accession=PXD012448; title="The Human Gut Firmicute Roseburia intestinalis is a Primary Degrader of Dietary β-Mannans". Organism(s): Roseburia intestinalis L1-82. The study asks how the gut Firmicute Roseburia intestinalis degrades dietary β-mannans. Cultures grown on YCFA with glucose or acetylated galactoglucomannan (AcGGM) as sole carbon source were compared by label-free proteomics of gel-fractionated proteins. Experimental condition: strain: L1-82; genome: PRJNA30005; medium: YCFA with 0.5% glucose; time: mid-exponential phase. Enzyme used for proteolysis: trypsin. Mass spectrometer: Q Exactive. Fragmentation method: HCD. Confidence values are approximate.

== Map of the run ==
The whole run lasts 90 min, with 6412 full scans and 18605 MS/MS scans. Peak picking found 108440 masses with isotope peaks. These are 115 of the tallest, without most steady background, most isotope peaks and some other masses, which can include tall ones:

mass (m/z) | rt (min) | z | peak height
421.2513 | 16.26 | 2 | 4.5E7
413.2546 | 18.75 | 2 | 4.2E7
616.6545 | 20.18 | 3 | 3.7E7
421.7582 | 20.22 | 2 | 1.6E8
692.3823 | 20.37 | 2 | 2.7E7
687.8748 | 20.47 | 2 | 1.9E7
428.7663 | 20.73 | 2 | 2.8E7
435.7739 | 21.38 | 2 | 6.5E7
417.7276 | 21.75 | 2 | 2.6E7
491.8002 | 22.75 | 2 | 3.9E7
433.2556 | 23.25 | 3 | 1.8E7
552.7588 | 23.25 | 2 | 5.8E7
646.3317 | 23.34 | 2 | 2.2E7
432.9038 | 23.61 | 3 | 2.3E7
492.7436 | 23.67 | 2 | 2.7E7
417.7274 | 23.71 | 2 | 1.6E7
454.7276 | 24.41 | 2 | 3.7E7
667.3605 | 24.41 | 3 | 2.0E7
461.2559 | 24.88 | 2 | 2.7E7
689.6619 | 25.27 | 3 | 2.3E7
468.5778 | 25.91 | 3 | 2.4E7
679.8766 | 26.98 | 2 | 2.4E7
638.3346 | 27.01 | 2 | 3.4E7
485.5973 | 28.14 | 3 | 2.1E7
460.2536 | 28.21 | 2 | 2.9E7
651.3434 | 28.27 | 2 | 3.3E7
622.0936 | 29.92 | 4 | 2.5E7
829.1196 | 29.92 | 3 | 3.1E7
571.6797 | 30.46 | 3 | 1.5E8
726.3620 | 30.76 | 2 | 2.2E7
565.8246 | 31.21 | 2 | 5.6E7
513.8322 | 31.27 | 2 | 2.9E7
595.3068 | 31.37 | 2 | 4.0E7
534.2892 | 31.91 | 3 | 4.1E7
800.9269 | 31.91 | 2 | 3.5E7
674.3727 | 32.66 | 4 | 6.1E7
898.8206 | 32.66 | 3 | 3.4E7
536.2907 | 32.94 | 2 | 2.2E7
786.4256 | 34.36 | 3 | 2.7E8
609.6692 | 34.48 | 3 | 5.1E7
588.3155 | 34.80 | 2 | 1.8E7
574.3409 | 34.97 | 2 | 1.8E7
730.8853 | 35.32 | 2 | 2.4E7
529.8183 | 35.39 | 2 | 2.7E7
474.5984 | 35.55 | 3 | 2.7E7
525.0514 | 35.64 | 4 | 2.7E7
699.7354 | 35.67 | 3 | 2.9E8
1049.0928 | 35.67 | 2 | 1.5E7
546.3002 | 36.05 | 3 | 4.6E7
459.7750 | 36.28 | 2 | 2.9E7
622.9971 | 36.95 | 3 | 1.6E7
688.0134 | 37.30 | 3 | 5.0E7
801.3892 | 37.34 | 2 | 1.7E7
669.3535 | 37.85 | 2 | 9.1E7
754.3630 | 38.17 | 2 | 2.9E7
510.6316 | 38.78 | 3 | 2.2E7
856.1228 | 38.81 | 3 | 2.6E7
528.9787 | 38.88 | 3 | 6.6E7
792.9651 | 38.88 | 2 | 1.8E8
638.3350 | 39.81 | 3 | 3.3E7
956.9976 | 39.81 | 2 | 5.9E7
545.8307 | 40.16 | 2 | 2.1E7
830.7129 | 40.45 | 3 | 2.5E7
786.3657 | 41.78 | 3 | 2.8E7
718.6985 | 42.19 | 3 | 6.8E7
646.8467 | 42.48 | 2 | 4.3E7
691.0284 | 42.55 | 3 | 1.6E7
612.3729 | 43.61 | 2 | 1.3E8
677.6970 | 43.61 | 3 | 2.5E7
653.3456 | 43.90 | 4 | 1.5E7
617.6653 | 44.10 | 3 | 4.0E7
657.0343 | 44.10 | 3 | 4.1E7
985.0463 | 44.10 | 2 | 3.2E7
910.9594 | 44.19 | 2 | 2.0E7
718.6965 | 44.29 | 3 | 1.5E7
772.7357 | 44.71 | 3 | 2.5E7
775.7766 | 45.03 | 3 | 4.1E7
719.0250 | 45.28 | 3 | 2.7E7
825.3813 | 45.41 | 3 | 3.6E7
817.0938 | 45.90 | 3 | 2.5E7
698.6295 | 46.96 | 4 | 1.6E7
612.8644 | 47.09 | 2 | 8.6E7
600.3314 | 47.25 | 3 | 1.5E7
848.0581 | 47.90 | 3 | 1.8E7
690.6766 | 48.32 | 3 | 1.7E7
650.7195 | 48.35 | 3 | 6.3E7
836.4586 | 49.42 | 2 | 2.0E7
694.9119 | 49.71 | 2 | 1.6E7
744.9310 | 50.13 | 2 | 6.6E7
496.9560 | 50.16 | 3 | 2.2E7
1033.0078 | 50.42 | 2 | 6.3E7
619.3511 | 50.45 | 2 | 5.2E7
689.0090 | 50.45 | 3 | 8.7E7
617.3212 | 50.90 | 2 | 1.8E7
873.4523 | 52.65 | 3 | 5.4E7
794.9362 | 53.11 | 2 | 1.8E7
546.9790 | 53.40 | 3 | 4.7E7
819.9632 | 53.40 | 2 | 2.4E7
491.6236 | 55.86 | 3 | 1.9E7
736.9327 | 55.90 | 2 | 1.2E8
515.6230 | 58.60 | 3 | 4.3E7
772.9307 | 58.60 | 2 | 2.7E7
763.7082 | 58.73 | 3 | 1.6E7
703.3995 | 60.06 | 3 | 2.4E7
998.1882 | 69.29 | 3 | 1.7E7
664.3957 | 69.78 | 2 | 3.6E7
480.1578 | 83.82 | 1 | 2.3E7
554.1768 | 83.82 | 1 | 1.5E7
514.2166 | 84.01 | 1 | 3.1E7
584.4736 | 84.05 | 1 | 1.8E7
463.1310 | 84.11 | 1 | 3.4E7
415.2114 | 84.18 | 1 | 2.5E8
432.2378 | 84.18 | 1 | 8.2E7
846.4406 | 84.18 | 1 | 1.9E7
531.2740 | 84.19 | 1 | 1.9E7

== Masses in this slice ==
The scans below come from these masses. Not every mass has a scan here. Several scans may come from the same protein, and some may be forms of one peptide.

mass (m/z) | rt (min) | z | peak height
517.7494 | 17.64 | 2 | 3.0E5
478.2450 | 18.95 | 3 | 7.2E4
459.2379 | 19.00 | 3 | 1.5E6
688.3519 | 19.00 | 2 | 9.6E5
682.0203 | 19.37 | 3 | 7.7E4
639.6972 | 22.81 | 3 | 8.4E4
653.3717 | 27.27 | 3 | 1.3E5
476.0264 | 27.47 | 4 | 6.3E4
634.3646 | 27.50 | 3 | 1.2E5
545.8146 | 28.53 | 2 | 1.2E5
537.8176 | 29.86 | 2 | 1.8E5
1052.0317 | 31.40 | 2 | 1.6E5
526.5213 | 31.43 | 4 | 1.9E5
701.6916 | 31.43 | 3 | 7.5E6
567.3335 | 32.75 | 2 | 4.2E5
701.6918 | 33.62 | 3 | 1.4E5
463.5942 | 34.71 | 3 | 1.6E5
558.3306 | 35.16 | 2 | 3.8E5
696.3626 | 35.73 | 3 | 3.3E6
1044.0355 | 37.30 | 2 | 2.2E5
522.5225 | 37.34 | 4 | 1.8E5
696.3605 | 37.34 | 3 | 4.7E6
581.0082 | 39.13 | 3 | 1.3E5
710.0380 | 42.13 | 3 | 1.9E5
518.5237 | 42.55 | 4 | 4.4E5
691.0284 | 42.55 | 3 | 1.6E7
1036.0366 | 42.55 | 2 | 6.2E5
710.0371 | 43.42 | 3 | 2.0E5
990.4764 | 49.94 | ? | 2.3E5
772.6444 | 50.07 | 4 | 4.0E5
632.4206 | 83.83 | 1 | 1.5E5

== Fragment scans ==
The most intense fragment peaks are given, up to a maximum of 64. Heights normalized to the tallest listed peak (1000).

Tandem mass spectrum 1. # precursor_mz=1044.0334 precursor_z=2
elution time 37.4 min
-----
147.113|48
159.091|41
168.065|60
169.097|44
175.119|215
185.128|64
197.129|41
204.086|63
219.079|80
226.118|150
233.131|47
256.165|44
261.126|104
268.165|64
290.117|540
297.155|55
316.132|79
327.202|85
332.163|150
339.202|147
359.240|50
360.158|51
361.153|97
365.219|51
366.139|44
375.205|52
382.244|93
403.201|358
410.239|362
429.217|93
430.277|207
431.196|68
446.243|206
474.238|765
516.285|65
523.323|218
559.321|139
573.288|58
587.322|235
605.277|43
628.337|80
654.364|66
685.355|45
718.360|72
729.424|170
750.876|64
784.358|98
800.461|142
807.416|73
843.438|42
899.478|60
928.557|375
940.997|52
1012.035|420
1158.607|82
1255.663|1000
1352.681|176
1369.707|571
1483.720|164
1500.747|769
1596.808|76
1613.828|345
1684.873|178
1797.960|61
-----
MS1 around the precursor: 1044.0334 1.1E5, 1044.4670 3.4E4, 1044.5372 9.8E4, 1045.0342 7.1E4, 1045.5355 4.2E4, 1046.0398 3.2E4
Suggested sequence: AAM[Oxidation]LAIMNPDDKAGLEAALR (99%)
Source protein: Electron transfer flavoprotein small subunit (carD, C7G574)
Peak labels: 1255.663 -> y12, 1500.747 -> y14, 474.238 -> b5, 1369.707 -> y13, 290.117 -> b3, 1012.035 -> precursor-CH4SO++, 928.557 -> y9, 410.239 -> b5-CH4SO, 403.201 -> b4, 1613.828 -> y15, 587.322 -> b6, 523.323 -> b6-CH4SO, 175.119 -> y1, 430.277 -> y4, 446.243 -> a5, 1684.873 -> y16, 1352.681 -> y13-NH3, 729.424 -> y7, 1483.720 -> y14-NH3, 332.163 -> internal AM[Oxidation]L, 226.118 -> b3-CH4SO, 339.202 -> b4-CH4SO, 800.461 -> y8, 559.321 -> y5, 261.126 -> internal M[Oxidation]L, 1158.607 -> y11, 219.079 -> internal AM[Oxidation], 628.337 -> y12++, 1596.808 -> y15-NH3, 807.416 -> y15++, 718.360 -> b7, 654.364 -> b7-CH4SO, 750.876 -> y14++, 185.128 -> internal LA, 1797.960 -> y17, 899.478 -> y17++, 375.205 -> a4, 359.240 -> y3, 233.131 -> internal M[Oxidation]L-CO, 685.355 -> y13++, 256.165 -> internal AAL

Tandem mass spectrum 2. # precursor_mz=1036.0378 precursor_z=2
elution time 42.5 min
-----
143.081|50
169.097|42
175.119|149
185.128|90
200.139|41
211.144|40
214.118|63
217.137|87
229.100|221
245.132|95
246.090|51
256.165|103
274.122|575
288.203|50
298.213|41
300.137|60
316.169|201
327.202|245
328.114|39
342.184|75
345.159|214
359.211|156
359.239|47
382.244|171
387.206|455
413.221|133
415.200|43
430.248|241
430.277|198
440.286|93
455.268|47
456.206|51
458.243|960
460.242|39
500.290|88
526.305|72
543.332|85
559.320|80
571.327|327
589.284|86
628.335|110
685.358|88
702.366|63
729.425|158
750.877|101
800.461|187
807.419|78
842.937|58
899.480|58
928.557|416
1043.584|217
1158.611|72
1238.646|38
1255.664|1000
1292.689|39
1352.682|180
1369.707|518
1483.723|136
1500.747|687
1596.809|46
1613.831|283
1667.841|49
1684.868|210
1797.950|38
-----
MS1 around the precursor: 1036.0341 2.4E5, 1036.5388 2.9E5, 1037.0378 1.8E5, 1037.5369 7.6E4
Compared with scan 1, the neutral mass is about 15.99 Da lighter. Recurring here: scan 1's y13++, y14, y14++, y15, y15++, y16, y17 and y17++. Moved by the same mass: that scan's b3 to 274.122, b4 to 387.206, b5 to 458.243, b6 to 571.327, b7 to 702.366.
Suggested sequence: AAMLAIMNPDDKAGLEAALR (99%)
Source protein: Electron transfer flavoprotein small subunit (carD, C7G574)
Peak labels: 1255.664 -> y12, 458.243 -> b5, 1500.747 -> y14, 274.122 -> b3, 1369.707 -> y13, 387.206 -> b4, 928.557 -> y9, 571.327 -> b6, 1613.831 -> y15, 430.248 -> a5, 1043.584 -> y10, 1684.868 -> y16, 316.169 -> internal AML, 430.277 -> y4, 800.461 -> y8, 1352.682 -> y13-NH3, 729.425 -> y7, 359.211 -> a4, 175.119 -> y1, 1483.723 -> y14-NH3, 628.335 -> y12++, 256.165 -> internal AAL, 750.877 -> y14++, 245.132 -> internal ML, 185.128 -> internal LA, 685.358 -> y13++, 217.137 -> internal ML-CO, 543.332 -> a6, 559.320 -> y5, 807.419 -> y15++, 1158.611 -> y11, 702.366 -> b7, 899.480 -> y17++, 842.937 -> y16++, 456.206 -> internal PDDK, 246.090 -> internal MN, 143.081 -> b2, 288.203 -> y2, 1667.841 -> y16-NH3, 359.239 -> y3, 1596.809 -> y15-NH3, 298.213 -> internal LAI, 200.139 -> internal KA, 328.114 -> internal PDD, 1238.646 -> y12-NH3, 1797.950 -> y17

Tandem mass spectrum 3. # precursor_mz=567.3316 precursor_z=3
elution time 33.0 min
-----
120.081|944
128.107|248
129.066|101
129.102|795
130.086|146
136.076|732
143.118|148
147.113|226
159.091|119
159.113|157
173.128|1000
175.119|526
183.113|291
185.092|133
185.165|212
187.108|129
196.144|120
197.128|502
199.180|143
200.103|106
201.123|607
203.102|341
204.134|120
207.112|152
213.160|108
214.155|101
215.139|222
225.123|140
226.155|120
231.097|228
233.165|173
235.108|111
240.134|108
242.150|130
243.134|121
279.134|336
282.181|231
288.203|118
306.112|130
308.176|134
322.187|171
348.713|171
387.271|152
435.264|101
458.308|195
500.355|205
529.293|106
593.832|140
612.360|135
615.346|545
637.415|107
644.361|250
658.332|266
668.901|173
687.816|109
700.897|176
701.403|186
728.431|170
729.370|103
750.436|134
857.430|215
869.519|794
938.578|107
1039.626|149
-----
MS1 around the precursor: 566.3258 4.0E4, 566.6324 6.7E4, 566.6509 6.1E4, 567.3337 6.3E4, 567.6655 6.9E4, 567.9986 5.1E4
Suggested sequence: VTVLTM[Oxidation]GLPKADAVLR (99%)
Source protein: Electron transfer flavoprotein small subunit (carD, C7G574)
Peak labels: 173.128 -> a2, 869.519 -> y8, 201.123 -> b2, 175.119 -> y1, 183.113 -> b2-H2O, 282.181 -> b3-H2O, 458.308 -> y4, 701.403 -> y13++ isotope, 700.897 -> y13++, 668.901 -> y13-CH4SO++, 387.271 -> y3, 1039.626 -> y10, 593.832 -> y11++, 750.436 -> y14++, 306.112 -> internal TM[Oxidation]G, 288.203 -> y2, 435.264 -> y8++

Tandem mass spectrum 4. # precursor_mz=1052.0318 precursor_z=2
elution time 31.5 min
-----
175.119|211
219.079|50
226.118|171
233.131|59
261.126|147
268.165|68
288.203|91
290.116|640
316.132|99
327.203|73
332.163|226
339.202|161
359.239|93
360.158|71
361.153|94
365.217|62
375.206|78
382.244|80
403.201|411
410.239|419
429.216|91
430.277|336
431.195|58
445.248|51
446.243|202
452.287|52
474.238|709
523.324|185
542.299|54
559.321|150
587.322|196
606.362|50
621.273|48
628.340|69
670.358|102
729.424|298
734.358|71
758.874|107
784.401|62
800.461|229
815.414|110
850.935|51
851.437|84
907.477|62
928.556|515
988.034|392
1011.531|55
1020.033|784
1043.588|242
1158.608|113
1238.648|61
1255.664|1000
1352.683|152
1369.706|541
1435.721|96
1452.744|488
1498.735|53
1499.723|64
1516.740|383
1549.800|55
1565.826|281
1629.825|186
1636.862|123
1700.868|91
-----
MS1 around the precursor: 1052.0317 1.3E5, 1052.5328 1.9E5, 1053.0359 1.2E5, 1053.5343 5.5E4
Relative to scan 1, this peptide measures about 16.00 Da heavier. Shared peaks include that scan's y5, y7, y8, y9, y11, y12, y12++ and y13. Shifted by that mass, divided by the ion's charge: that scan's b7 to 734.358, y14 to 1516.740, y14++ to 758.874, y15 to 1629.825, y15++ to 815.414.
Suggested sequence: AAM[Oxidation]LAIM[Oxidation]NPDDKAGLEAALR (99%)
Source protein: Electron transfer flavoprotein small subunit (carD, C7G574)
Peak labels: 1255.664 -> y12, 1020.033 -> precursor-CH4SO++, 474.238 -> b5, 290.116 -> b3, 1369.706 -> y13, 928.556 -> y9, 1452.744 -> y14-CH4SO, 410.239 -> b5-CH4SO, 403.201 -> b4, 1516.740 -> y14, 430.277 -> y4, 729.424 -> y7, 1565.826 -> y15-CH4SO, 1043.588 -> y10, 800.461 -> y8, 332.163 -> internal AM[Oxidation]L, 175.119 -> y1, 446.243 -> a5, 587.322 -> b6, 1629.825 -> y15, 523.324 -> b6-CH4SO, 226.118 -> b3-CH4SO, 339.202 -> b4-CH4SO, 1352.683 -> y13-NH3, 559.321 -> y5, 261.126 -> internal M[Oxidation]L, 1636.862 -> y16-CH4SO, 1158.608 -> y11, 815.414 -> y15++, 758.874 -> y14++, 670.358 -> b7-CH4SO, 359.239 -> y3, 288.203 -> y2, 1700.868 -> y16, 851.437 -> y16++ isotope, 375.206 -> a4, 734.358 -> b7, 628.340 -> y12++, 1499.723 -> y14-NH3, 907.477 -> y17++, 784.401 -> b8-CH4SO, 233.131 -> internal M[Oxidation]L-CO, 1498.735 -> y14-H2O, 850.935 -> y16++, 445.248 -> internal M[Oxidation]LAI, 219.079 -> internal AM[Oxidation]

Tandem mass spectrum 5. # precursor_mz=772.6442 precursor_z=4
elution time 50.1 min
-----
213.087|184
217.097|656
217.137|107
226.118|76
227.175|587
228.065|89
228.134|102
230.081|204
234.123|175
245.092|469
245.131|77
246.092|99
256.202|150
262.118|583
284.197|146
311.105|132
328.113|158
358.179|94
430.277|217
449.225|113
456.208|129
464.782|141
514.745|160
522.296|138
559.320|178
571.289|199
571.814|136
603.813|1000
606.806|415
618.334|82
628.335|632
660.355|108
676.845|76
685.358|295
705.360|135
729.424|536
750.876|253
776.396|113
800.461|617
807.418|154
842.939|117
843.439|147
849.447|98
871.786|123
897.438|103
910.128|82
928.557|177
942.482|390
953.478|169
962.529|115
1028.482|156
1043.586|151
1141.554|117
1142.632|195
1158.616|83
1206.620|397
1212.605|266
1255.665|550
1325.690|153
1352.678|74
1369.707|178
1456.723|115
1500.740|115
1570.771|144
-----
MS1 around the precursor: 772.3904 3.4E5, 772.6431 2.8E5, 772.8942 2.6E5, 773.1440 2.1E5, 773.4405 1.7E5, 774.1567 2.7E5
Suggested sequence: FNPDGTLDRAAMLAIMNPDDKAGLEAALR at M+1 (99%)
Source protein: Electron transfer flavoprotein small subunit (carD, C7G574)
Peak labels: 628.335 -> y12++, 800.461 -> y8, 262.118 -> b2, 1255.665 -> y12, 729.424 -> y7, 245.092 -> b2-NH3, 942.482 -> y27+++, 685.358 -> y13++, 750.876 -> y14++, 430.277 -> y4, 213.087 -> internal PD, 559.320 -> y5, 1369.707 -> y13, 928.557 -> y9, 234.123 -> a2, 328.113 -> internal PDD, 807.418 -> y15++, 1043.586 -> y10, 843.439 -> y16++ isotope, 464.782 -> y9++, 522.296 -> y10++, 456.208 -> internal PDDK, 871.786 -> y25+++, 842.939 -> y16++, 1500.740 -> y14, 1456.723 -> b28++, 217.137 -> internal ML-CO, 246.092 -> internal MN, 1158.616 -> y11, 910.128 -> y26+++, 245.131 -> internal ML, 676.845 -> y13-NH3++, 1352.678 -> y13-NH3

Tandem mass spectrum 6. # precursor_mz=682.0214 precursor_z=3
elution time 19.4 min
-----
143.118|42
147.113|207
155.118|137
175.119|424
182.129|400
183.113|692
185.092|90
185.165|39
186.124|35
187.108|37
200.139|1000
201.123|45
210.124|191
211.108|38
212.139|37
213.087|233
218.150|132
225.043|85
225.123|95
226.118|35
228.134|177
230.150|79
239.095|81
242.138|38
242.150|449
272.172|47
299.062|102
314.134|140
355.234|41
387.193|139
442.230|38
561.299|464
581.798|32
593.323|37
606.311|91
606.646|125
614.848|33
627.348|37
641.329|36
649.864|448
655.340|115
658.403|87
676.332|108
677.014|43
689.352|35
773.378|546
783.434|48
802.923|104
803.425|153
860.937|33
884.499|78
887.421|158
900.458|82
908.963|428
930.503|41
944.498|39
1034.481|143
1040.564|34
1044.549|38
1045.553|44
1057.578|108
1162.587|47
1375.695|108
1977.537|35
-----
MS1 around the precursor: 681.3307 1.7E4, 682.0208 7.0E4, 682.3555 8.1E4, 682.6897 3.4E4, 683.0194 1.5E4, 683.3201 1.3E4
Suggested sequence: QVPDTKGGVKFNPDGTLDR (99%)
Source protein: Electron transfer flavoprotein small subunit (carD, C7G574)
Peak labels: 200.139 -> a2, 773.378 -> y7, 561.299 -> y5, 908.963 -> y17++, 175.119 -> y1, 213.087 -> internal PD, 210.124 -> b2-H2O, 228.134 -> b2, 887.421 -> y8, 803.425 -> y15++ isotope, 1034.481 -> y9, 314.134 -> internal PDT, 387.193 -> y7++, 606.646 -> y17+++ isotope, 676.332 -> y6, 1375.695 -> y13, 802.923 -> y15++, 606.311 -> y17+++, 185.092 -> internal PD-CO, 230.150 -> internal TK, 1162.587 -> y10, 442.230 -> internal PDTK, 211.108 -> b2-NH3, 212.139 -> internal TK-H2O, 186.124 -> internal KG, 581.798 -> y10++

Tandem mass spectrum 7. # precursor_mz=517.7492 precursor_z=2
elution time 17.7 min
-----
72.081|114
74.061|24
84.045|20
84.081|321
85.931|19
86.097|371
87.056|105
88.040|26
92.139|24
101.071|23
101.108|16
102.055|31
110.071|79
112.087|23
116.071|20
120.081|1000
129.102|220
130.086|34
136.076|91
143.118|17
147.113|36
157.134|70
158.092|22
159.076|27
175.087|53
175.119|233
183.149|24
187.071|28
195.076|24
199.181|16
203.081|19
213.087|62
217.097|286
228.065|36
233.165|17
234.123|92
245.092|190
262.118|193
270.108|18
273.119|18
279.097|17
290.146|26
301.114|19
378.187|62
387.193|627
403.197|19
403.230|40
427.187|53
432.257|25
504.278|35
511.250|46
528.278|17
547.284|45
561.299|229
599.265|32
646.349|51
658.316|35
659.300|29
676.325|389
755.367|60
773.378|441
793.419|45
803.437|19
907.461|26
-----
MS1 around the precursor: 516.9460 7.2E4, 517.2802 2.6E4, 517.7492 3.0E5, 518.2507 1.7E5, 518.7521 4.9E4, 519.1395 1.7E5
Compared with scan 6, the neutral mass is about 1009.56 Da lighter. The peaks in common include that scan's y1, y5, y6, y7 and y7++.
Suggested sequence: FNPDGTLDR (99%)
Source protein: Electron transfer flavoprotein small subunit (carD, C7G574)
Peak labels: 120.081 -> F immonium, 387.193 -> y7++, 773.378 -> y7, 676.325 -> y6, 86.097 -> L/I immonium, 175.119 -> y1, 561.299 -> y5, 262.118 -> b2, 245.092 -> b2-NH3, 87.056 -> N immonium, 234.123 -> a2, 378.187 -> y7-H2O++, 213.087 -> internal PD, 755.367 -> y7-H2O, 403.230 -> y3, 658.316 -> y6-H2O, 504.278 -> y4, 599.265 -> internal PDGTLD, 659.300 -> y6-NH3, 159.076 -> internal GT, 88.040 -> D immonium, 290.146 -> y2, 74.061 -> T immonium, 112.087 -> R-NH3 immonium, 158.092 -> y1-NH3, 273.119 -> y2-NH3, 270.108 -> internal PDG

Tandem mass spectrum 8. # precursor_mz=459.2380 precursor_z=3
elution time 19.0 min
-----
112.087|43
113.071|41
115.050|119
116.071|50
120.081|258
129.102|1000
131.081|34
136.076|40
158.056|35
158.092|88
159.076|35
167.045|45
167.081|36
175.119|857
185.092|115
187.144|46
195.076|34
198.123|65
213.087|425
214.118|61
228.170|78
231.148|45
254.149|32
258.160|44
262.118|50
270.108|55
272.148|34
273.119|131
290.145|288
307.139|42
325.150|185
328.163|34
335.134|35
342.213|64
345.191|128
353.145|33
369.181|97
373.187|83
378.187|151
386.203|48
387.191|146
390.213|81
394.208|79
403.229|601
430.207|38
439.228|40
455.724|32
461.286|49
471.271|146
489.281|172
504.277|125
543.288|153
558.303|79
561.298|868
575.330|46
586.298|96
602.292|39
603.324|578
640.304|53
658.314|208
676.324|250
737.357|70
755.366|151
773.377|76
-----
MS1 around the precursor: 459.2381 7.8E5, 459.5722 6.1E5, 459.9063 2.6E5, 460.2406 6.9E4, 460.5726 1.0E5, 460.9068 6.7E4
Against scan 7, the neutral mass is about 341.21 Da heavier. Recurring here: scan 7's y1, y2, y3, y4, y5, y6, y7 and y7++. Moved by the same mass: that scan's b2 to 603.324 (b6 here).
Suggested sequence: GGVKFNPDGTLDR (99%)
Source protein: Electron transfer flavoprotein small subunit (carD, C7G574)
Peak labels: 561.298 -> y5, 175.119 -> y1, 403.229 -> y3, 603.324 -> b6, 213.087 -> internal PD, 290.145 -> y2, 120.081 -> F immonium, 676.324 -> y6, 658.314 -> y6-H2O, 489.281 -> b5, 543.288 -> y5-H2O, 755.366 -> y7-H2O, 378.187 -> y7-H2O++, 471.271 -> b5-H2O, 387.191 -> y7++, 273.119 -> y2-NH3, 504.277 -> y4, 115.050 -> b2, 185.092 -> internal PD-CO, 586.298 -> b6-NH3, 158.092 -> y1-NH3, 390.213 -> internal KFN, 228.170 -> internal VK, 773.377 -> y7, 342.213 -> b4, 214.118 -> b3, 270.108 -> internal PDG, 262.118 -> internal FN, 461.286 -> a5, 386.203 -> y3-NH3, 575.330 -> a6, 112.087 -> R-NH3 immonium, 159.076 -> internal GT, 272.148 -> y5-H2O++, 131.081 -> internal GT-CO

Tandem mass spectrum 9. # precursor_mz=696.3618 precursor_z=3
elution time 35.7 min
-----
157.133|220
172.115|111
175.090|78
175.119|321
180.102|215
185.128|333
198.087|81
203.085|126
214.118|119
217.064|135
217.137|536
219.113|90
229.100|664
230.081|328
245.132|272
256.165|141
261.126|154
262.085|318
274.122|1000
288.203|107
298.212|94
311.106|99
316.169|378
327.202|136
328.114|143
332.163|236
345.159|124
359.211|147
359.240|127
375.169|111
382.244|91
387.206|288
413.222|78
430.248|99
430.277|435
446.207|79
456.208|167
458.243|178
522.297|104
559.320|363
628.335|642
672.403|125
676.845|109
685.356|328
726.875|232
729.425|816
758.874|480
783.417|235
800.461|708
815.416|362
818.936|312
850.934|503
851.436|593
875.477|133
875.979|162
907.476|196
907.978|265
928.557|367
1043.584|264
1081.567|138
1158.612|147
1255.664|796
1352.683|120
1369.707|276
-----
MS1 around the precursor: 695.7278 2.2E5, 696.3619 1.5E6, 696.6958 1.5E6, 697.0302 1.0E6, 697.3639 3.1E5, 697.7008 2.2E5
The same neutral mass as scan 1, at another charge, but 2 min earlier. A modification may sit on another residue here, which would move the fragments between the two sites. The peaks in common include that scan's y7, y8, y9, y11, y12, y12++, y13 and y13++.
Suggested sequence: AAMLAIM[Oxidation]NPDDKAGLEAALR (99%)
Source protein: Electron transfer flavoprotein small subunit (carD, C7G574)
Peak labels: 274.122 -> b3, 729.425 -> y7, 1255.664 -> y12, 800.461 -> y8, 628.335 -> y12++, 851.436 -> y16++ isotope, 217.137 -> internal ML-CO, 850.934 -> y16++, 758.874 -> y14++, 430.277 -> y4, 316.169 -> internal AML, 928.557 -> y9, 559.320 -> y5, 815.416 -> y15++, 185.128 -> internal LA, 685.356 -> y13++, 175.119 -> y1, 262.085 -> internal M[Oxidation]N, 818.936 -> y16-CH4SO++, 387.206 -> b4, 1369.707 -> y13, 245.132 -> internal ML, 907.978 -> y17++ isotope, 1043.584 -> y10, 332.163 -> internal AIM[Oxidation], 783.417 -> y15-CH4SO++, 726.875 -> y14-CH4SO++, 157.133 -> internal LA-CO, 907.476 -> y17++, 458.243 -> b5, 456.208 -> internal PDDK, 875.979 -> y17-CH4SO++ isotope, 261.126 -> internal IM[Oxidation], 359.211 -> a4, 1158.612 -> y11, 328.114 -> internal PDD, 256.165 -> internal AAL, 875.477 -> y17-CH4SO++, 359.240 -> y3, 203.085 -> internal AM, 672.403 -> y6, 1352.683 -> y13-NH3, 375.169 -> internal IM[Oxidation]N, 676.845 -> y13-NH3++, 288.203 -> y2, 522.297 -> y10++, 430.248 -> a5, 298.212 -> internal LAI, 446.207 -> internal AIM[Oxidation]N, 175.090 -> internal AM-CO

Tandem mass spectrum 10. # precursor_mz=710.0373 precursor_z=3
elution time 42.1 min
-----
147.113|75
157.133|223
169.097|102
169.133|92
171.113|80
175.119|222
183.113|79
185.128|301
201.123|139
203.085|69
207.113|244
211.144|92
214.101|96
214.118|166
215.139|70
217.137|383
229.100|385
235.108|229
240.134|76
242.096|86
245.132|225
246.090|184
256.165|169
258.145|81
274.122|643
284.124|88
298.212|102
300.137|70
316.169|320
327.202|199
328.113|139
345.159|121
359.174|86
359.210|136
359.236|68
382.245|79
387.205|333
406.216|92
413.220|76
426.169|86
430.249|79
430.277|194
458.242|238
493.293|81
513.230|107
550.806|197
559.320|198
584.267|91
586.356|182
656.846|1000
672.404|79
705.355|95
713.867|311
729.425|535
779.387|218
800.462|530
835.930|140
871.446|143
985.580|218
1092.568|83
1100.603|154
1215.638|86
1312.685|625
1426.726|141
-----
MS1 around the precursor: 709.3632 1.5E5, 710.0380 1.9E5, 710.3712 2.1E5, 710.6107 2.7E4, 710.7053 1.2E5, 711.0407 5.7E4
Compared with scan 2, this peptide measures about 57.03 Da heavier. Recurring here: scan 2's b4, b5, y1, y3, y4, y5, y7 and y8. Moved by the same mass, divided by the ion's charge: scan 2's y9 to 985.580, y10 to 1100.603, y11 to 1215.638, y12 to 1312.685, y12++ to 656.846.
Suggested sequence: AAMLAIMNPDDK[Carbamidomethyl]AGLEAALR (90%)
Source protein: Electron transfer flavoprotein small subunit (carD, C7G574)
Peak labels: 656.846 -> y12++, 274.122 -> b3, 1312.685 -> y12, 729.425 -> y7, 800.462 -> y8, 217.137 -> internal ML-CO, 387.205 -> b4, 316.169 -> internal AML, 713.867 -> y13++, 185.128 -> internal LA, 458.242 -> b5, 245.132 -> internal ML, 157.133 -> internal LA-CO, 175.119 -> y1, 779.387 -> y14++, 985.580 -> y9, 559.320 -> y5, 550.806 -> y10++, 430.277 -> y4, 246.090 -> internal MN, 256.165 -> internal AAL, 1100.603 -> y10, 871.446 -> y16++, 1426.726 -> y13, 835.930 -> y15++, 328.113 -> internal PDD, 359.210 -> a4, 513.230 -> internal PDDK[Carbamidomethyl], 298.212 -> internal LAI, 705.355 -> y13-NH3++, 584.267 -> internal PDDK[Carbamidomethyl]A, 1215.638 -> y11, 359.174 -> internal IMN, 493.293 -> y9++, 171.113 -> internal GL, 672.404 -> y6, 430.249 -> a5, 203.085 -> internal AM, 359.236 -> y3

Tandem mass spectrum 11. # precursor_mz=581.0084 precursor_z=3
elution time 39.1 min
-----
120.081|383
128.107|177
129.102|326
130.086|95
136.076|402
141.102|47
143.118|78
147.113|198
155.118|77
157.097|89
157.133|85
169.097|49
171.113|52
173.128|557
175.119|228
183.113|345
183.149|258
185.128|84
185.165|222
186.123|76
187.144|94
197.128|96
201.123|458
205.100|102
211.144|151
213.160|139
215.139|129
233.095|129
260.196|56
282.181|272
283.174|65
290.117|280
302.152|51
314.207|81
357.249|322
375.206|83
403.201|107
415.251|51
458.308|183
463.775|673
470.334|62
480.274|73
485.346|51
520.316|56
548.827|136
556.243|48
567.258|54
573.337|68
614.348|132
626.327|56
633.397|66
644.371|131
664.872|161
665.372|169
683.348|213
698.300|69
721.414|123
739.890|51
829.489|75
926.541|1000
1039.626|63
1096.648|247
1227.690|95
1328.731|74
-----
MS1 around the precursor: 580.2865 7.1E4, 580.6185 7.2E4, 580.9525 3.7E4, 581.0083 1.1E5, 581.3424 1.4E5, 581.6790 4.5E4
Against scan 3, this peptide measures about 41.03 Da heavier. Recurring here: that scan's b2, y1 and y4. Moved by the same mass, divided by the ion's charge: that scan's y11++ to 614.348, y13++ to 721.414.
Suggested sequence: VTVLTMGLPK[Carbamidomethyl]ADAVLR (90%)
Source protein: Electron transfer flavoprotein small subunit (carD, C7G574)
Peak labels: 926.541 -> y8, 463.775 -> y8++, 173.128 -> a2, 201.123 -> b2, 183.113 -> b2-H2O, 290.117 -> internal TMG, 282.181 -> b3-H2O, 183.149 -> internal LP-CO, 1096.648 -> y10, 175.119 -> y1, 185.165 -> internal VL-CO, 458.308 -> y4, 665.372 -> y12++ isotope, 664.872 -> y12++, 211.144 -> internal LP, 213.160 -> internal VL, 548.827 -> y10++, 614.348 -> y11++, 644.371 -> y6, 215.139 -> internal LT, 233.095 -> internal TM, 721.414 -> y13++, 403.201 -> internal LTMG, 205.100 -> internal TM-CO, 197.128 -> internal LT-H2O, 1227.690 -> y11, 187.144 -> internal LT-CO, 314.207 -> internal TVL, 143.118 -> internal GL-CO, 829.489 -> y7, 1328.731 -> y12, 573.337 -> y5, 1039.626 -> y9, 520.316 -> y9++, 171.113 -> internal GL, 302.152 -> internal MGL, 415.251 -> y7++

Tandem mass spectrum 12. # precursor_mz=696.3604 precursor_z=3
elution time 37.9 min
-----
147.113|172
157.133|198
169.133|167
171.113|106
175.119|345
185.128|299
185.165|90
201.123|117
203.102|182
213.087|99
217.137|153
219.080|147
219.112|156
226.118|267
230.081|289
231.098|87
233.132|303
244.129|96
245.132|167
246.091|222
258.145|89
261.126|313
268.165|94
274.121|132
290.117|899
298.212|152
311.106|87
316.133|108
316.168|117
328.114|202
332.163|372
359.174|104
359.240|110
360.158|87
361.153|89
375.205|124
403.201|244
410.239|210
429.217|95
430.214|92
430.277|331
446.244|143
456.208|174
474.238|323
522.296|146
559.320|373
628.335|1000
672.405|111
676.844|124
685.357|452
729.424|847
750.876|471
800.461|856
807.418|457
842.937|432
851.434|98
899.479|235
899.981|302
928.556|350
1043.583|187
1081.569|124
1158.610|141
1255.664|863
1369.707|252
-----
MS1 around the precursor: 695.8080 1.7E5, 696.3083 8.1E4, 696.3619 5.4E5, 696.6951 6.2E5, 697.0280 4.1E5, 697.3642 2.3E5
The same precursor as scan 9, but 2 min later. A modification may sit on another residue here, which would move the fragments between the two sites. Shared peaks include scan 9's y9, y10, y10++, y11, y12, y12++, y13 and y13++.
Suggested sequence: AAM[Oxidation]LAIMNPDDKAGLEAALR (99%)
Source protein: Electron transfer flavoprotein small subunit (carD, C7G574)
Peak labels: 628.335 -> y12++, 290.117 -> b3, 1255.664 -> y12, 800.461 -> y8, 729.424 -> y7, 750.876 -> y14++, 807.418 -> y15++, 685.357 -> y13++, 842.937 -> y16++, 559.320 -> y5, 332.163 -> internal AM[Oxidation]L, 928.556 -> y9, 175.119 -> y1, 430.277 -> y4, 474.238 -> b5, 261.126 -> internal M[Oxidation]L, 233.132 -> internal M[Oxidation]L-CO, 899.981 -> y17++ isotope, 185.128 -> internal LA, 226.118 -> b3-CH4SO, 1369.707 -> y13, 403.201 -> b4, 899.479 -> y17++, 246.091 -> internal MN, 410.239 -> b5-CH4SO, 328.114 -> internal PDD, 157.133 -> internal LA-CO, 1043.583 -> y10, 456.208 -> internal PDDK, 245.132 -> internal IM, 217.137 -> internal IM-CO, 298.212 -> internal LAI, 219.080 -> internal AM[Oxidation], 522.296 -> y10++, 446.244 -> a5, 1158.610 -> y11, 375.205 -> a4, 676.844 -> y13-NH3++, 316.168 -> internal AIM, 672.405 -> y6, 359.240 -> y3, 171.113 -> internal GL, 359.174 -> internal IMN, 213.087 -> internal PD, 244.129 -> internal DK, 430.214 -> internal AIMN

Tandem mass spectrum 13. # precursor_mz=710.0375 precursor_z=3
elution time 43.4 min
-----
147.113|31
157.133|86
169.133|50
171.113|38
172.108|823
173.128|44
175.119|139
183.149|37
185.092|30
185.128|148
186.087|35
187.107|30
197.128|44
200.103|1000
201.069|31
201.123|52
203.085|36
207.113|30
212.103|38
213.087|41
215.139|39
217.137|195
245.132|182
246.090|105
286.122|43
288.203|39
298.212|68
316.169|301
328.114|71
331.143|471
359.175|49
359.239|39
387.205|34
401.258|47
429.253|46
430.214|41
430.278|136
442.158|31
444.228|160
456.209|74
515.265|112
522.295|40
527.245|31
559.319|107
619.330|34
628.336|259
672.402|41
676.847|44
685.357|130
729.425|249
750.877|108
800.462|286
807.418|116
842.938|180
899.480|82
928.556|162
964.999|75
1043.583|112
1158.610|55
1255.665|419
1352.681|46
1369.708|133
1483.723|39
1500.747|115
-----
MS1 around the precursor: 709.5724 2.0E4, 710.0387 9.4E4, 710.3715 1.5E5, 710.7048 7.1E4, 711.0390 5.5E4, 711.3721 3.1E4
Same precursor as scan 10. A modification may sit on another residue here, which would move the fragments between the two sites. Recurring here: scan 10's y1, y3, y4, y5, y6, y7 and y8.
Suggested sequence: [Carbamidomethyl]-AAMLAIMNPDDKAGLEAALR (75%)
Source protein: Electron transfer flavoprotein small subunit (carD, C7G574), if the peptide is right
Peak labels: 200.103 -> b2, 172.108 -> a2, 331.143 -> b3, 1255.665 -> y12, 316.169 -> internal AML, 800.462 -> y8, 729.425 -> y7, 217.137 -> internal ML-CO, 245.132 -> internal ML, 842.938 -> y16++, 928.556 -> y9, 444.228 -> b4, 185.128 -> internal LA, 175.119 -> y1, 430.278 -> y4, 1369.708 -> y13, 685.357 -> y13++, 807.418 -> y15++, 1500.747 -> y14, 515.265 -> b5, 1043.583 -> y10, 750.877 -> y14++, 559.319 -> y5, 246.090 -> internal MN, 157.133 -> internal LA-CO, 899.480 -> y17++, 964.999 -> y18++, 456.209 -> internal PDDK, 328.114 -> internal PDD, 298.212 -> internal LAI, 1158.610 -> y11, 359.175 -> internal IMN, 429.253 -> internal MLAI, 1352.681 -> y13-NH3, 676.847 -> y13-NH3++, 430.214 -> internal AIMN, 213.087 -> internal PD, 672.402 -> y6, 522.295 -> y10++, 359.239 -> y3, 1483.723 -> y14-NH3, 288.203 -> y2, 171.113 -> internal GL, 212.103 -> internal NP, 203.085 -> internal AM, 619.330 -> y12-H2O++, 387.205 -> internal AMLA, 442.158 -> internal NPDD, 527.245 -> internal PDDKA, 185.092 -> internal PD-CO

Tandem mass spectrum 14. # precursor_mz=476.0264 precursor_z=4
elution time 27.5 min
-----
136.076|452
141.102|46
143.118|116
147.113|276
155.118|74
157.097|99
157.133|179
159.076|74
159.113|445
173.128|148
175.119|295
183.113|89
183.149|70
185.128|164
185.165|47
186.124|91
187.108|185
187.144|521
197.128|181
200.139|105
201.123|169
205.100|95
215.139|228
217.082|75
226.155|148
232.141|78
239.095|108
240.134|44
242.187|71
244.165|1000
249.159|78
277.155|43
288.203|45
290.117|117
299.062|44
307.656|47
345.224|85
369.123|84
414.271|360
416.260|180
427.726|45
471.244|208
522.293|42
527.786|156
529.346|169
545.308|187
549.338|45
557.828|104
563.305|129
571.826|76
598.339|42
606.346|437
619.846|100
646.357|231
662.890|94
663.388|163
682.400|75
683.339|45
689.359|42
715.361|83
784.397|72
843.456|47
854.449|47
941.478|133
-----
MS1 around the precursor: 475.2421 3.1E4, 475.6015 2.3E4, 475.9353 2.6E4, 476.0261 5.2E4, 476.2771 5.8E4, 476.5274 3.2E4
Suggested sequence: IKDETGAKVTVLTMGLPK (99%)
Source protein: Electron transfer flavoprotein small subunit (carD, C7G574)
Peak labels: 244.165 -> y2, 414.271 -> y4, 147.113 -> y1, 646.357 -> y6, 545.308 -> y5, 226.155 -> y2-H2O, 563.305 -> b11-NH3++, 290.117 -> internal TMG, 619.846 -> b12-NH3++, 715.361 -> b7, 571.826 -> b11++, 242.187 -> b2, 843.456 -> b8, 522.293 -> b10++

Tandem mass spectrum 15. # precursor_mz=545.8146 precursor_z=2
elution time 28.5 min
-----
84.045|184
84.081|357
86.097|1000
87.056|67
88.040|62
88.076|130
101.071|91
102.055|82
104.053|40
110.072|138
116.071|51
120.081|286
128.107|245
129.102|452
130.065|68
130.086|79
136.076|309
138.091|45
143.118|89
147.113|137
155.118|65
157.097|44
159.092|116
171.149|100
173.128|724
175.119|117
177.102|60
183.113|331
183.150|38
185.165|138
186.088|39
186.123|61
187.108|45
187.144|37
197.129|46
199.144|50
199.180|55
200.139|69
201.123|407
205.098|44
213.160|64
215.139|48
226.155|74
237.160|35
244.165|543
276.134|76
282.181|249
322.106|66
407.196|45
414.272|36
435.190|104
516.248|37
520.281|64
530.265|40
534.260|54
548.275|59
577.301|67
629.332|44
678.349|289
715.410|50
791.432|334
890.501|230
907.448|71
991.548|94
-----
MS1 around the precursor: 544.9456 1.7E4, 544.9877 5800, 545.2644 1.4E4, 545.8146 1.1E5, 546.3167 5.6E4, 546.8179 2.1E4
Relative to scan 11, this peptide measures about 650.39 Da lighter. Shared peaks include that scan's b2. Moved by the same mass: that scan's y11 to 577.301 (y5 here), y12 to 678.349 (y6 here).
Suggested sequence: VTVLTM[Dioxidation]GLPK (90%)
Source protein: Electron transfer flavoprotein small subunit (carD, C7G574)
Peak labels: 86.097 -> L/I immonium, 173.128 -> a2, 244.165 -> y2, 129.102 -> y1-H2O, 201.123 -> b2, 84.081 -> K-NH3 immonium, 791.432 -> y7, 183.113 -> b2-H2O, 678.349 -> y6, 282.181 -> b3-H2O, 890.501 -> y8, 185.165 -> internal VL-CO, 147.113 -> y1, 435.190 -> internal LTM[Dioxidation]G, 991.548 -> y9, 130.086 -> y1-NH3, 226.155 -> y2-H2O, 577.301 -> y5, 322.106 -> internal TM[Dioxidation]G, 213.160 -> internal VL, 215.139 -> internal LT, 197.129 -> internal LT-H2O, 104.053 -> M immonium, 187.144 -> internal LT-CO, 414.272 -> y4

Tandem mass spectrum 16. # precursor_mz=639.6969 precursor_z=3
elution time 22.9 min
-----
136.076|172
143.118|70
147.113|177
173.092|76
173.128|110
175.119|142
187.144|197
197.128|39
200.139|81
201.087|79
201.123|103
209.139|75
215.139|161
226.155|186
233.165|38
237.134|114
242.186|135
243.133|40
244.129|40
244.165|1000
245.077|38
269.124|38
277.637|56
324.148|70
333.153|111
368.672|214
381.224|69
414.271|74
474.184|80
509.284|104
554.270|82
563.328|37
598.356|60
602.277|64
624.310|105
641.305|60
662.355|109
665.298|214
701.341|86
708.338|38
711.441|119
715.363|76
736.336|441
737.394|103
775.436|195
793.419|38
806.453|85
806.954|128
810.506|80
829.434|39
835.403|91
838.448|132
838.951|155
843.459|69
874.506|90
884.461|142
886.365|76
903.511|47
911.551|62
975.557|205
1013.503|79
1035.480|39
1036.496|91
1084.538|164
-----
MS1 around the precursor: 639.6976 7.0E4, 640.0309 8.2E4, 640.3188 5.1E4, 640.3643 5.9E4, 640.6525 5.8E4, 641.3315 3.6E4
Against scan 14, this peptide measures about 15.99 Da heavier. Recurring here: scan 14's b2, b7, b8, y1, y2 and y4. Shifted by that mass: that scan's y6 to 662.355.
Suggested sequence: IKDETGAKVTVLTM[Oxidation]GLPK (99%)
Source protein: Electron transfer flavoprotein small subunit (carD, C7G574)
Peak labels: 244.165 -> y2, 975.557 -> y9, 775.436 -> y7, 226.155 -> y2-H2O, 147.113 -> y1, 838.951 -> y16++ isotope, 242.186 -> b2, 838.448 -> y16++, 806.954 -> y16-CH4SO++ isotope, 711.441 -> y7-CH4SO, 662.355 -> y6, 874.506 -> y8, 806.453 -> y16-CH4SO++, 810.506 -> y8-CH4SO, 715.363 -> b7, 414.271 -> y4, 843.459 -> b8, 911.551 -> y9-CH4SO, 598.356 -> y6-CH4SO

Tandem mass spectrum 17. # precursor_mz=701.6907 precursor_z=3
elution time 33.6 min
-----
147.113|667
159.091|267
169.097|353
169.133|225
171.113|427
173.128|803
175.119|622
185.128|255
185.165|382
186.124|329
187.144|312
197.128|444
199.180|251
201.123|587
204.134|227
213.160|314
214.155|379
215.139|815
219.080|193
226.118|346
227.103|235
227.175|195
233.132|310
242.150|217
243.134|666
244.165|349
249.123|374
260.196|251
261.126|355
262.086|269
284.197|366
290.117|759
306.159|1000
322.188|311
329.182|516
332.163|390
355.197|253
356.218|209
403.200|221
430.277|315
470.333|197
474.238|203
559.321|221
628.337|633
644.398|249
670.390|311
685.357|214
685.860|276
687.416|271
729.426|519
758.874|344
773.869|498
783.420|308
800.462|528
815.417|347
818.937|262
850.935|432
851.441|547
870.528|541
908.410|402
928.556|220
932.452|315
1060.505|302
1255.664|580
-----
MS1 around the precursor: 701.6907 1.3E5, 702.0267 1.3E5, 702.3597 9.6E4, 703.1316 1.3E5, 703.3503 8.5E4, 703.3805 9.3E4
Same neutral mass as scan 4, in a different charge state, but 2 min later. The peaks in common include that scan's y7, y8, y9, y12, y12++, y14++, y15++ and y16++.
Suggested sequence: AAM[Oxidation]LAIM[Oxidation]NPDDKAGLEAALR (99%)
Source protein: Electron transfer flavoprotein small subunit (carD, C7G574)
Peak labels: 290.117 -> b3, 628.337 -> y12++, 175.119 -> y1, 1255.664 -> y12, 851.441 -> y16++ isotope, 800.462 -> y8, 729.426 -> y7, 850.935 -> y16++, 332.163 -> internal AM[Oxidation]L, 815.417 -> y15++, 226.118 -> b3-CH4SO, 758.874 -> y14++, 430.277 -> y4, 783.420 -> y15-CH4SO++, 685.860 -> y13++ isotope, 818.937 -> y16-CH4SO++, 403.200 -> b4, 559.321 -> y5, 928.556 -> y9, 242.150 -> internal AGL, 685.357 -> y13++, 474.238 -> b5

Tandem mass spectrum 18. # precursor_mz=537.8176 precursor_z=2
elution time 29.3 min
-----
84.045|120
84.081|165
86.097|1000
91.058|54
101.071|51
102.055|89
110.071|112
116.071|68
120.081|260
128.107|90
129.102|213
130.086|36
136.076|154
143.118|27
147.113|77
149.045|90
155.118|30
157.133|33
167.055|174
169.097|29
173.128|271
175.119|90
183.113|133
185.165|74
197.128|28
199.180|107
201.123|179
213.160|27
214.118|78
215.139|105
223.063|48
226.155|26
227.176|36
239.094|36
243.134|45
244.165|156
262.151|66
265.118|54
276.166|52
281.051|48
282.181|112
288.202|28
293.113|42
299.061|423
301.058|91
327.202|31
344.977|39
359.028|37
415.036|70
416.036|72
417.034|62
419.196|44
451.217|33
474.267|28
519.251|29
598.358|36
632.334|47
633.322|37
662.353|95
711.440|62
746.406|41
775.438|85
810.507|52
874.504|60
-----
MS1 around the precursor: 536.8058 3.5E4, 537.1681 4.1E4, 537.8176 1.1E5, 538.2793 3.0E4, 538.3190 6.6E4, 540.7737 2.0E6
Against scan 16, this peptide measures about 842.45 Da lighter. The peaks in common include that scan's y1, y2, y6, y7 and y8.
Suggested sequence: VTVLTM[Oxidation]GLPK (99%)
Source protein: Electron transfer flavoprotein small subunit (carD, C7G574)
Peak labels: 86.097 -> L/I immonium, 173.128 -> a2, 129.102 -> y1-H2O, 201.123 -> b2, 84.081 -> K-NH3 immonium, 244.165 -> y2, 183.113 -> b2-H2O, 282.181 -> b3-H2O, 662.353 -> y6, 775.438 -> y7, 147.113 -> y1, 711.440 -> y7-CH4SO, 874.504 -> y8, 810.507 -> y8-CH4SO, 419.196 -> internal LTM[Oxidation]G, 130.086 -> y1-NH3, 598.358 -> y6-CH4SO, 226.155 -> y2-H2O

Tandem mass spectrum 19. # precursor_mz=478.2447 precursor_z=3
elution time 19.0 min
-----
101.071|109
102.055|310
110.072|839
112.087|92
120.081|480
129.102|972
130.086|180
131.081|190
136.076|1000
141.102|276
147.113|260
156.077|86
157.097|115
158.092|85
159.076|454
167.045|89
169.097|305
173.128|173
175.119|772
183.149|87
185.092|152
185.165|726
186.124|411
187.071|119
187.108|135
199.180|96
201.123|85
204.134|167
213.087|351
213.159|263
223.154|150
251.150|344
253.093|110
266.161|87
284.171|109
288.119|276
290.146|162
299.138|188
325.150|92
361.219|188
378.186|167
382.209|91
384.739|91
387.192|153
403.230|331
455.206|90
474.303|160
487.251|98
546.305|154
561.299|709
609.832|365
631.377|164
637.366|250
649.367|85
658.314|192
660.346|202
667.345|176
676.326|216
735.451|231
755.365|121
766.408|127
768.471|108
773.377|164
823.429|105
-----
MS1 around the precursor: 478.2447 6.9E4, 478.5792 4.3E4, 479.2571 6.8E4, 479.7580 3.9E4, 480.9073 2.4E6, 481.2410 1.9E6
Suggested sequence: GGVK[Carbamidomethyl]FNPDGTLDR (35%) or [Carbamidomethyl]-GGVKFNPDGTLDR (35%)
Source protein: Electron transfer flavoprotein small subunit (carD, C7G574), if the peptide is right
Peak labels (first sequence): 175.119 -> y1, 561.299 -> y5, 120.081 -> F immonium, 186.124 -> a3, 403.230 -> y3, 676.326 -> y6, 660.346 -> b6, 658.314 -> y6-H2O, 378.186 -> y7-H2O++, 773.377 -> y7, 290.146 -> y2, 546.305 -> b5, 387.192 -> y7++, 755.365 -> y7-H2O, 487.251 -> y4-NH3, 112.087 -> R-NH3 immonium, 382.209 -> b4-NH3, 158.092 -> y1-NH3

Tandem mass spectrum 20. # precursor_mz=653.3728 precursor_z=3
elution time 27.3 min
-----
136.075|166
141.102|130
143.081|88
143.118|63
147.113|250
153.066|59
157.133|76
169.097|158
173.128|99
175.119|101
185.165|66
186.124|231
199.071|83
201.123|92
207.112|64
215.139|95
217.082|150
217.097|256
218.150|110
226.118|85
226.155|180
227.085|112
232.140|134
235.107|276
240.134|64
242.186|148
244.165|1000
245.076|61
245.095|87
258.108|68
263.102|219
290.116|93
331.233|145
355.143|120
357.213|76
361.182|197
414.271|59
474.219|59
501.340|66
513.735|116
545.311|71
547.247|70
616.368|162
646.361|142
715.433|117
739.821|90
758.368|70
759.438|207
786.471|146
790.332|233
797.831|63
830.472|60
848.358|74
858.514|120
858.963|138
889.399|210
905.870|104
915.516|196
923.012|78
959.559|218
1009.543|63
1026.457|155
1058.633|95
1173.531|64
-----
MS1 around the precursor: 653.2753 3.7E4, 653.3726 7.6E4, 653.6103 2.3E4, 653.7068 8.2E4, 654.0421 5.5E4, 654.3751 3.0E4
Relative to scan 14, this peptide measures about 57.02 Da heavier. Shared peaks include that scan's b2, y1, y2, y4, y5 and y6.
Suggested sequence: IKDETGAK[Carbamidomethyl]VTVLTMGLPK (60%) or IKDE[Carbamidomethyl]TGAKVTVLTMGLPK (10%)
Source protein: Electron transfer flavoprotein small subunit (carD, C7G574), if the peptide is right
Peak labels (first sequence): 244.165 -> y2, 147.113 -> y1, 959.559 -> y9, 759.438 -> y7, 226.155 -> y2-H2O, 242.186 -> b2, 646.361 -> y6, 858.963 -> y16++, 858.514 -> y8, 1058.633 -> y10, 290.116 -> internal TMG, 923.012 -> y17++, 357.213 -> b3, 545.311 -> y5, 474.219 -> internal KDET, 414.271 -> y4

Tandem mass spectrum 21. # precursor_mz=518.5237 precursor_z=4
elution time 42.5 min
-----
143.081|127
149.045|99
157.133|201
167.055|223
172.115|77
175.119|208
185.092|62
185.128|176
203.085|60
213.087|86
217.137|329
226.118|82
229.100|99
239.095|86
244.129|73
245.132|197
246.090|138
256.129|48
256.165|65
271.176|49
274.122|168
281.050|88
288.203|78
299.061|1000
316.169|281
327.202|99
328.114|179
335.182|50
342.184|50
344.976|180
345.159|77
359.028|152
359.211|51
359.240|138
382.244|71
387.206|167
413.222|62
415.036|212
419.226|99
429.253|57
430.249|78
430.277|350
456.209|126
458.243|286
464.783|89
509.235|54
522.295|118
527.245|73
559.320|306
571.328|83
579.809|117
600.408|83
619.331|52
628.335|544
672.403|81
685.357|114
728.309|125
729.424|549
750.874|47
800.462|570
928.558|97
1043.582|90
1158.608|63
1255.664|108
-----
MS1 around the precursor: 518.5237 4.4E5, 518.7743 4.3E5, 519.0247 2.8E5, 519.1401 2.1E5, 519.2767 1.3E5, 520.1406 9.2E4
Same neutral mass as scan 2, in a different charge state and at about the same time. The peaks in common include scan 2's y8, y9, y10, y11, y12, y12++, y13++ and y14++.
Suggested sequence: AAMLAIMNPDDKAGLEAALR (99%)
Source protein: Electron transfer flavoprotein small subunit (carD, C7G574)
Peak labels: 800.462 -> y8, 729.424 -> y7, 628.335 -> y12++, 430.277 -> y4, 217.137 -> internal ML-CO, 559.320 -> y5, 458.243 -> b5, 316.169 -> internal AML, 175.119 -> y1, 157.133 -> internal LA-CO, 245.132 -> internal ML, 328.114 -> internal PDD, 185.128 -> internal LA, 274.122 -> b3, 387.206 -> b4, 246.090 -> internal MN, 359.240 -> y3, 143.081 -> b2, 456.209 -> internal PDDK, 522.295 -> y10++, 579.809 -> y11++, 685.357 -> y13++, 1255.664 -> y12, 419.226 -> y12+++, 928.558 -> y9, 1043.582 -> y10, 464.783 -> y9++, 213.087 -> internal PD, 571.328 -> b6, 672.403 -> y6, 430.249 -> a5, 288.203 -> y2, 527.245 -> internal PDDKA, 244.129 -> internal DK, 256.165 -> internal AAL, 1158.608 -> y11, 185.092 -> internal PD-CO, 203.085 -> internal AM, 429.253 -> internal MLAI, 619.331 -> y12-H2O++, 359.211 -> a4, 271.176 -> y2-NH3, 750.874 -> y14++

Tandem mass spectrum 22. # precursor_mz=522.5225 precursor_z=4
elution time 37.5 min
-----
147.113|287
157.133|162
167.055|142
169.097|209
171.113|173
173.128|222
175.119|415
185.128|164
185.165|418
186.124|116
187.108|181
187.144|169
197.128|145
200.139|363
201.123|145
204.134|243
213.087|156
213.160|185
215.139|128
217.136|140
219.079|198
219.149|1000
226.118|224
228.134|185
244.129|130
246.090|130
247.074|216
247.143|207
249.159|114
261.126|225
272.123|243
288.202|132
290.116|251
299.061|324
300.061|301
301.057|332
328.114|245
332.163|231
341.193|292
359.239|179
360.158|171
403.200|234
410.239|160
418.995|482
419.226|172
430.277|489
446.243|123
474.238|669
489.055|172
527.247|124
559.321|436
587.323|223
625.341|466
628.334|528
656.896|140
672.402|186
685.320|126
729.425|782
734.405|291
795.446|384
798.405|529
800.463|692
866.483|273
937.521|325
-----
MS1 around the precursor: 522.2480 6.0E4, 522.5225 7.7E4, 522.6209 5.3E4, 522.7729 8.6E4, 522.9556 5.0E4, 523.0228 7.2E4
The same neutral mass as scan 12, at another charge and at about the same time. Recurring here: that scan's y1, y3, y4, y5, y6, y7, y8 and y12++.
Suggested sequence: AAM[Oxidation]LAIMNPDDKAGLEAALR (99%)
Source protein: Electron transfer flavoprotein small subunit (carD, C7G574)
Peak labels: 729.425 -> y7, 800.463 -> y8, 474.238 -> b5, 798.405 -> y15-H2O++, 628.334 -> y12++, 430.277 -> y4, 559.321 -> y5, 175.119 -> y1, 290.116 -> b3, 328.114 -> internal PDD, 272.123 -> internal EAA, 403.200 -> b4, 332.163 -> internal AM[Oxidation]L, 226.118 -> b3-CH4SO, 587.323 -> b6, 672.402 -> y6, 359.239 -> y3, 419.226 -> y12+++, 410.239 -> b5-CH4SO, 288.202 -> y2, 527.247 -> internal PDDKA, 446.243 -> a5

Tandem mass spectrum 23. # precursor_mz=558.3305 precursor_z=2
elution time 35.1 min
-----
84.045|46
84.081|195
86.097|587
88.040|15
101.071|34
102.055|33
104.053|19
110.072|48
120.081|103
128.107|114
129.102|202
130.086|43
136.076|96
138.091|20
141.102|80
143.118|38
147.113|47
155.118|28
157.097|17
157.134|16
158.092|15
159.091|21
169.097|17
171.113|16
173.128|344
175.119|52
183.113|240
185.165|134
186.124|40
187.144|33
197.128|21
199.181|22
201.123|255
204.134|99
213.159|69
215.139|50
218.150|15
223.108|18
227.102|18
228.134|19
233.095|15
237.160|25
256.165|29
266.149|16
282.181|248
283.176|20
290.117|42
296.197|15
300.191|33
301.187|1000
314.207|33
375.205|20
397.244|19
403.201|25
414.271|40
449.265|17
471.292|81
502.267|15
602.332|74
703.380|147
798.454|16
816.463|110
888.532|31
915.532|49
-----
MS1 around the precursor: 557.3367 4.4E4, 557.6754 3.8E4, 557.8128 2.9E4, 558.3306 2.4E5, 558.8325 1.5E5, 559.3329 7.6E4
Suggested sequence: none found

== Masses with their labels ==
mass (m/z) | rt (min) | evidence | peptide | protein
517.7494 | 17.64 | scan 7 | FNPDGTLDR | carD
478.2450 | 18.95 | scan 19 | GGVK[Carbamidomethyl]FNPDGTLDR (only a guess) | carD, if the peptide is right
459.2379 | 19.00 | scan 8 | GGVKFNPDGTLDR | carD
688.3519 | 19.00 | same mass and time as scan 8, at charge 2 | GGVKFNPDGTLDR | carD
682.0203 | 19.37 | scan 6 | QVPDTKGGVKFNPDGTLDR | carD
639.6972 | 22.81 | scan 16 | IKDETGAKVTVLTM[Oxidation]GLPK | carD
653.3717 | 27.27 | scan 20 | IKDETGAK[Carbamidomethyl]VTVLTMGLPK (uncertain) | carD, if the peptide is right
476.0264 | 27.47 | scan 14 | IKDETGAKVTVLTMGLPK | carD
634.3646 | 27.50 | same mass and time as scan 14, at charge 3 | IKDETGAKVTVLTMGLPK | carD
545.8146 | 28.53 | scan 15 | VTVLTM[Dioxidation]GLPK | carD
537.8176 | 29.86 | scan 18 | VTVLTM[Oxidation]GLPK | carD
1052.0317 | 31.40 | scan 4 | AAM[Oxidation]LAIM[Oxidation]NPDDKAGLEAALR | carD
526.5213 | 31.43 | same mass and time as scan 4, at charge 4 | AAM[Oxidation]LAIM[Oxidation]NPDDKAGLEAALR | carD
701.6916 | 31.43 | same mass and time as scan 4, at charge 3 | AAM[Oxidation]LAIM[Oxidation]NPDDKAGLEAALR | carD
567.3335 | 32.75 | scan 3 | VTVLTM[Oxidation]GLPKADAVLR | carD
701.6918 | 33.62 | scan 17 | AAM[Oxidation]LAIM[Oxidation]NPDDKAGLEAALR | carD
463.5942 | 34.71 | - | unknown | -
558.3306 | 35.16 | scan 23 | unknown | -
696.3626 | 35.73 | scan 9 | AAMLAIM[Oxidation]NPDDKAGLEAALR | carD
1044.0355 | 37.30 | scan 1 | AAM[Oxidation]LAIMNPDDKAGLEAALR | carD
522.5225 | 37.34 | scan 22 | AAM[Oxidation]LAIMNPDDKAGLEAALR | carD
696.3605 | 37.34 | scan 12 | AAM[Oxidation]LAIMNPDDKAGLEAALR | carD
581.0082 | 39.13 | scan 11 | VTVLTMGLPK[Carbamidomethyl]ADAVLR | carD
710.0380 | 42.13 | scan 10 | AAMLAIMNPDDK[Carbamidomethyl]AGLEAALR | carD
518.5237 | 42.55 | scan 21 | AAMLAIMNPDDKAGLEAALR | carD
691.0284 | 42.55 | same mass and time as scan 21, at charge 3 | AAMLAIMNPDDKAGLEAALR | carD
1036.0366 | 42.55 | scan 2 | AAMLAIMNPDDKAGLEAALR | carD
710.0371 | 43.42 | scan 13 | [Carbamidomethyl]-AAMLAIMNPDDKAGLEAALR (uncertain) | carD, if the peptide is right
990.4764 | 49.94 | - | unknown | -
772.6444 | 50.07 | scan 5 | FNPDGTLDRAAMLAIMNPDDKAGLEAALR at M+1 | carD
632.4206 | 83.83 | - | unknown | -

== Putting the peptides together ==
- Scans 1, 2, 3, 4, 5, 6, 7, 8, 9, 10, 11, 12, 14, 15, 16, 17, 18, 21 and 22: 8 peptides of Electron transfer flavoprotein small subunit (carD, C7G574). These scans cover residues 9-71 of its 260 residues. Scans 13, 19 and 20 may belong here too.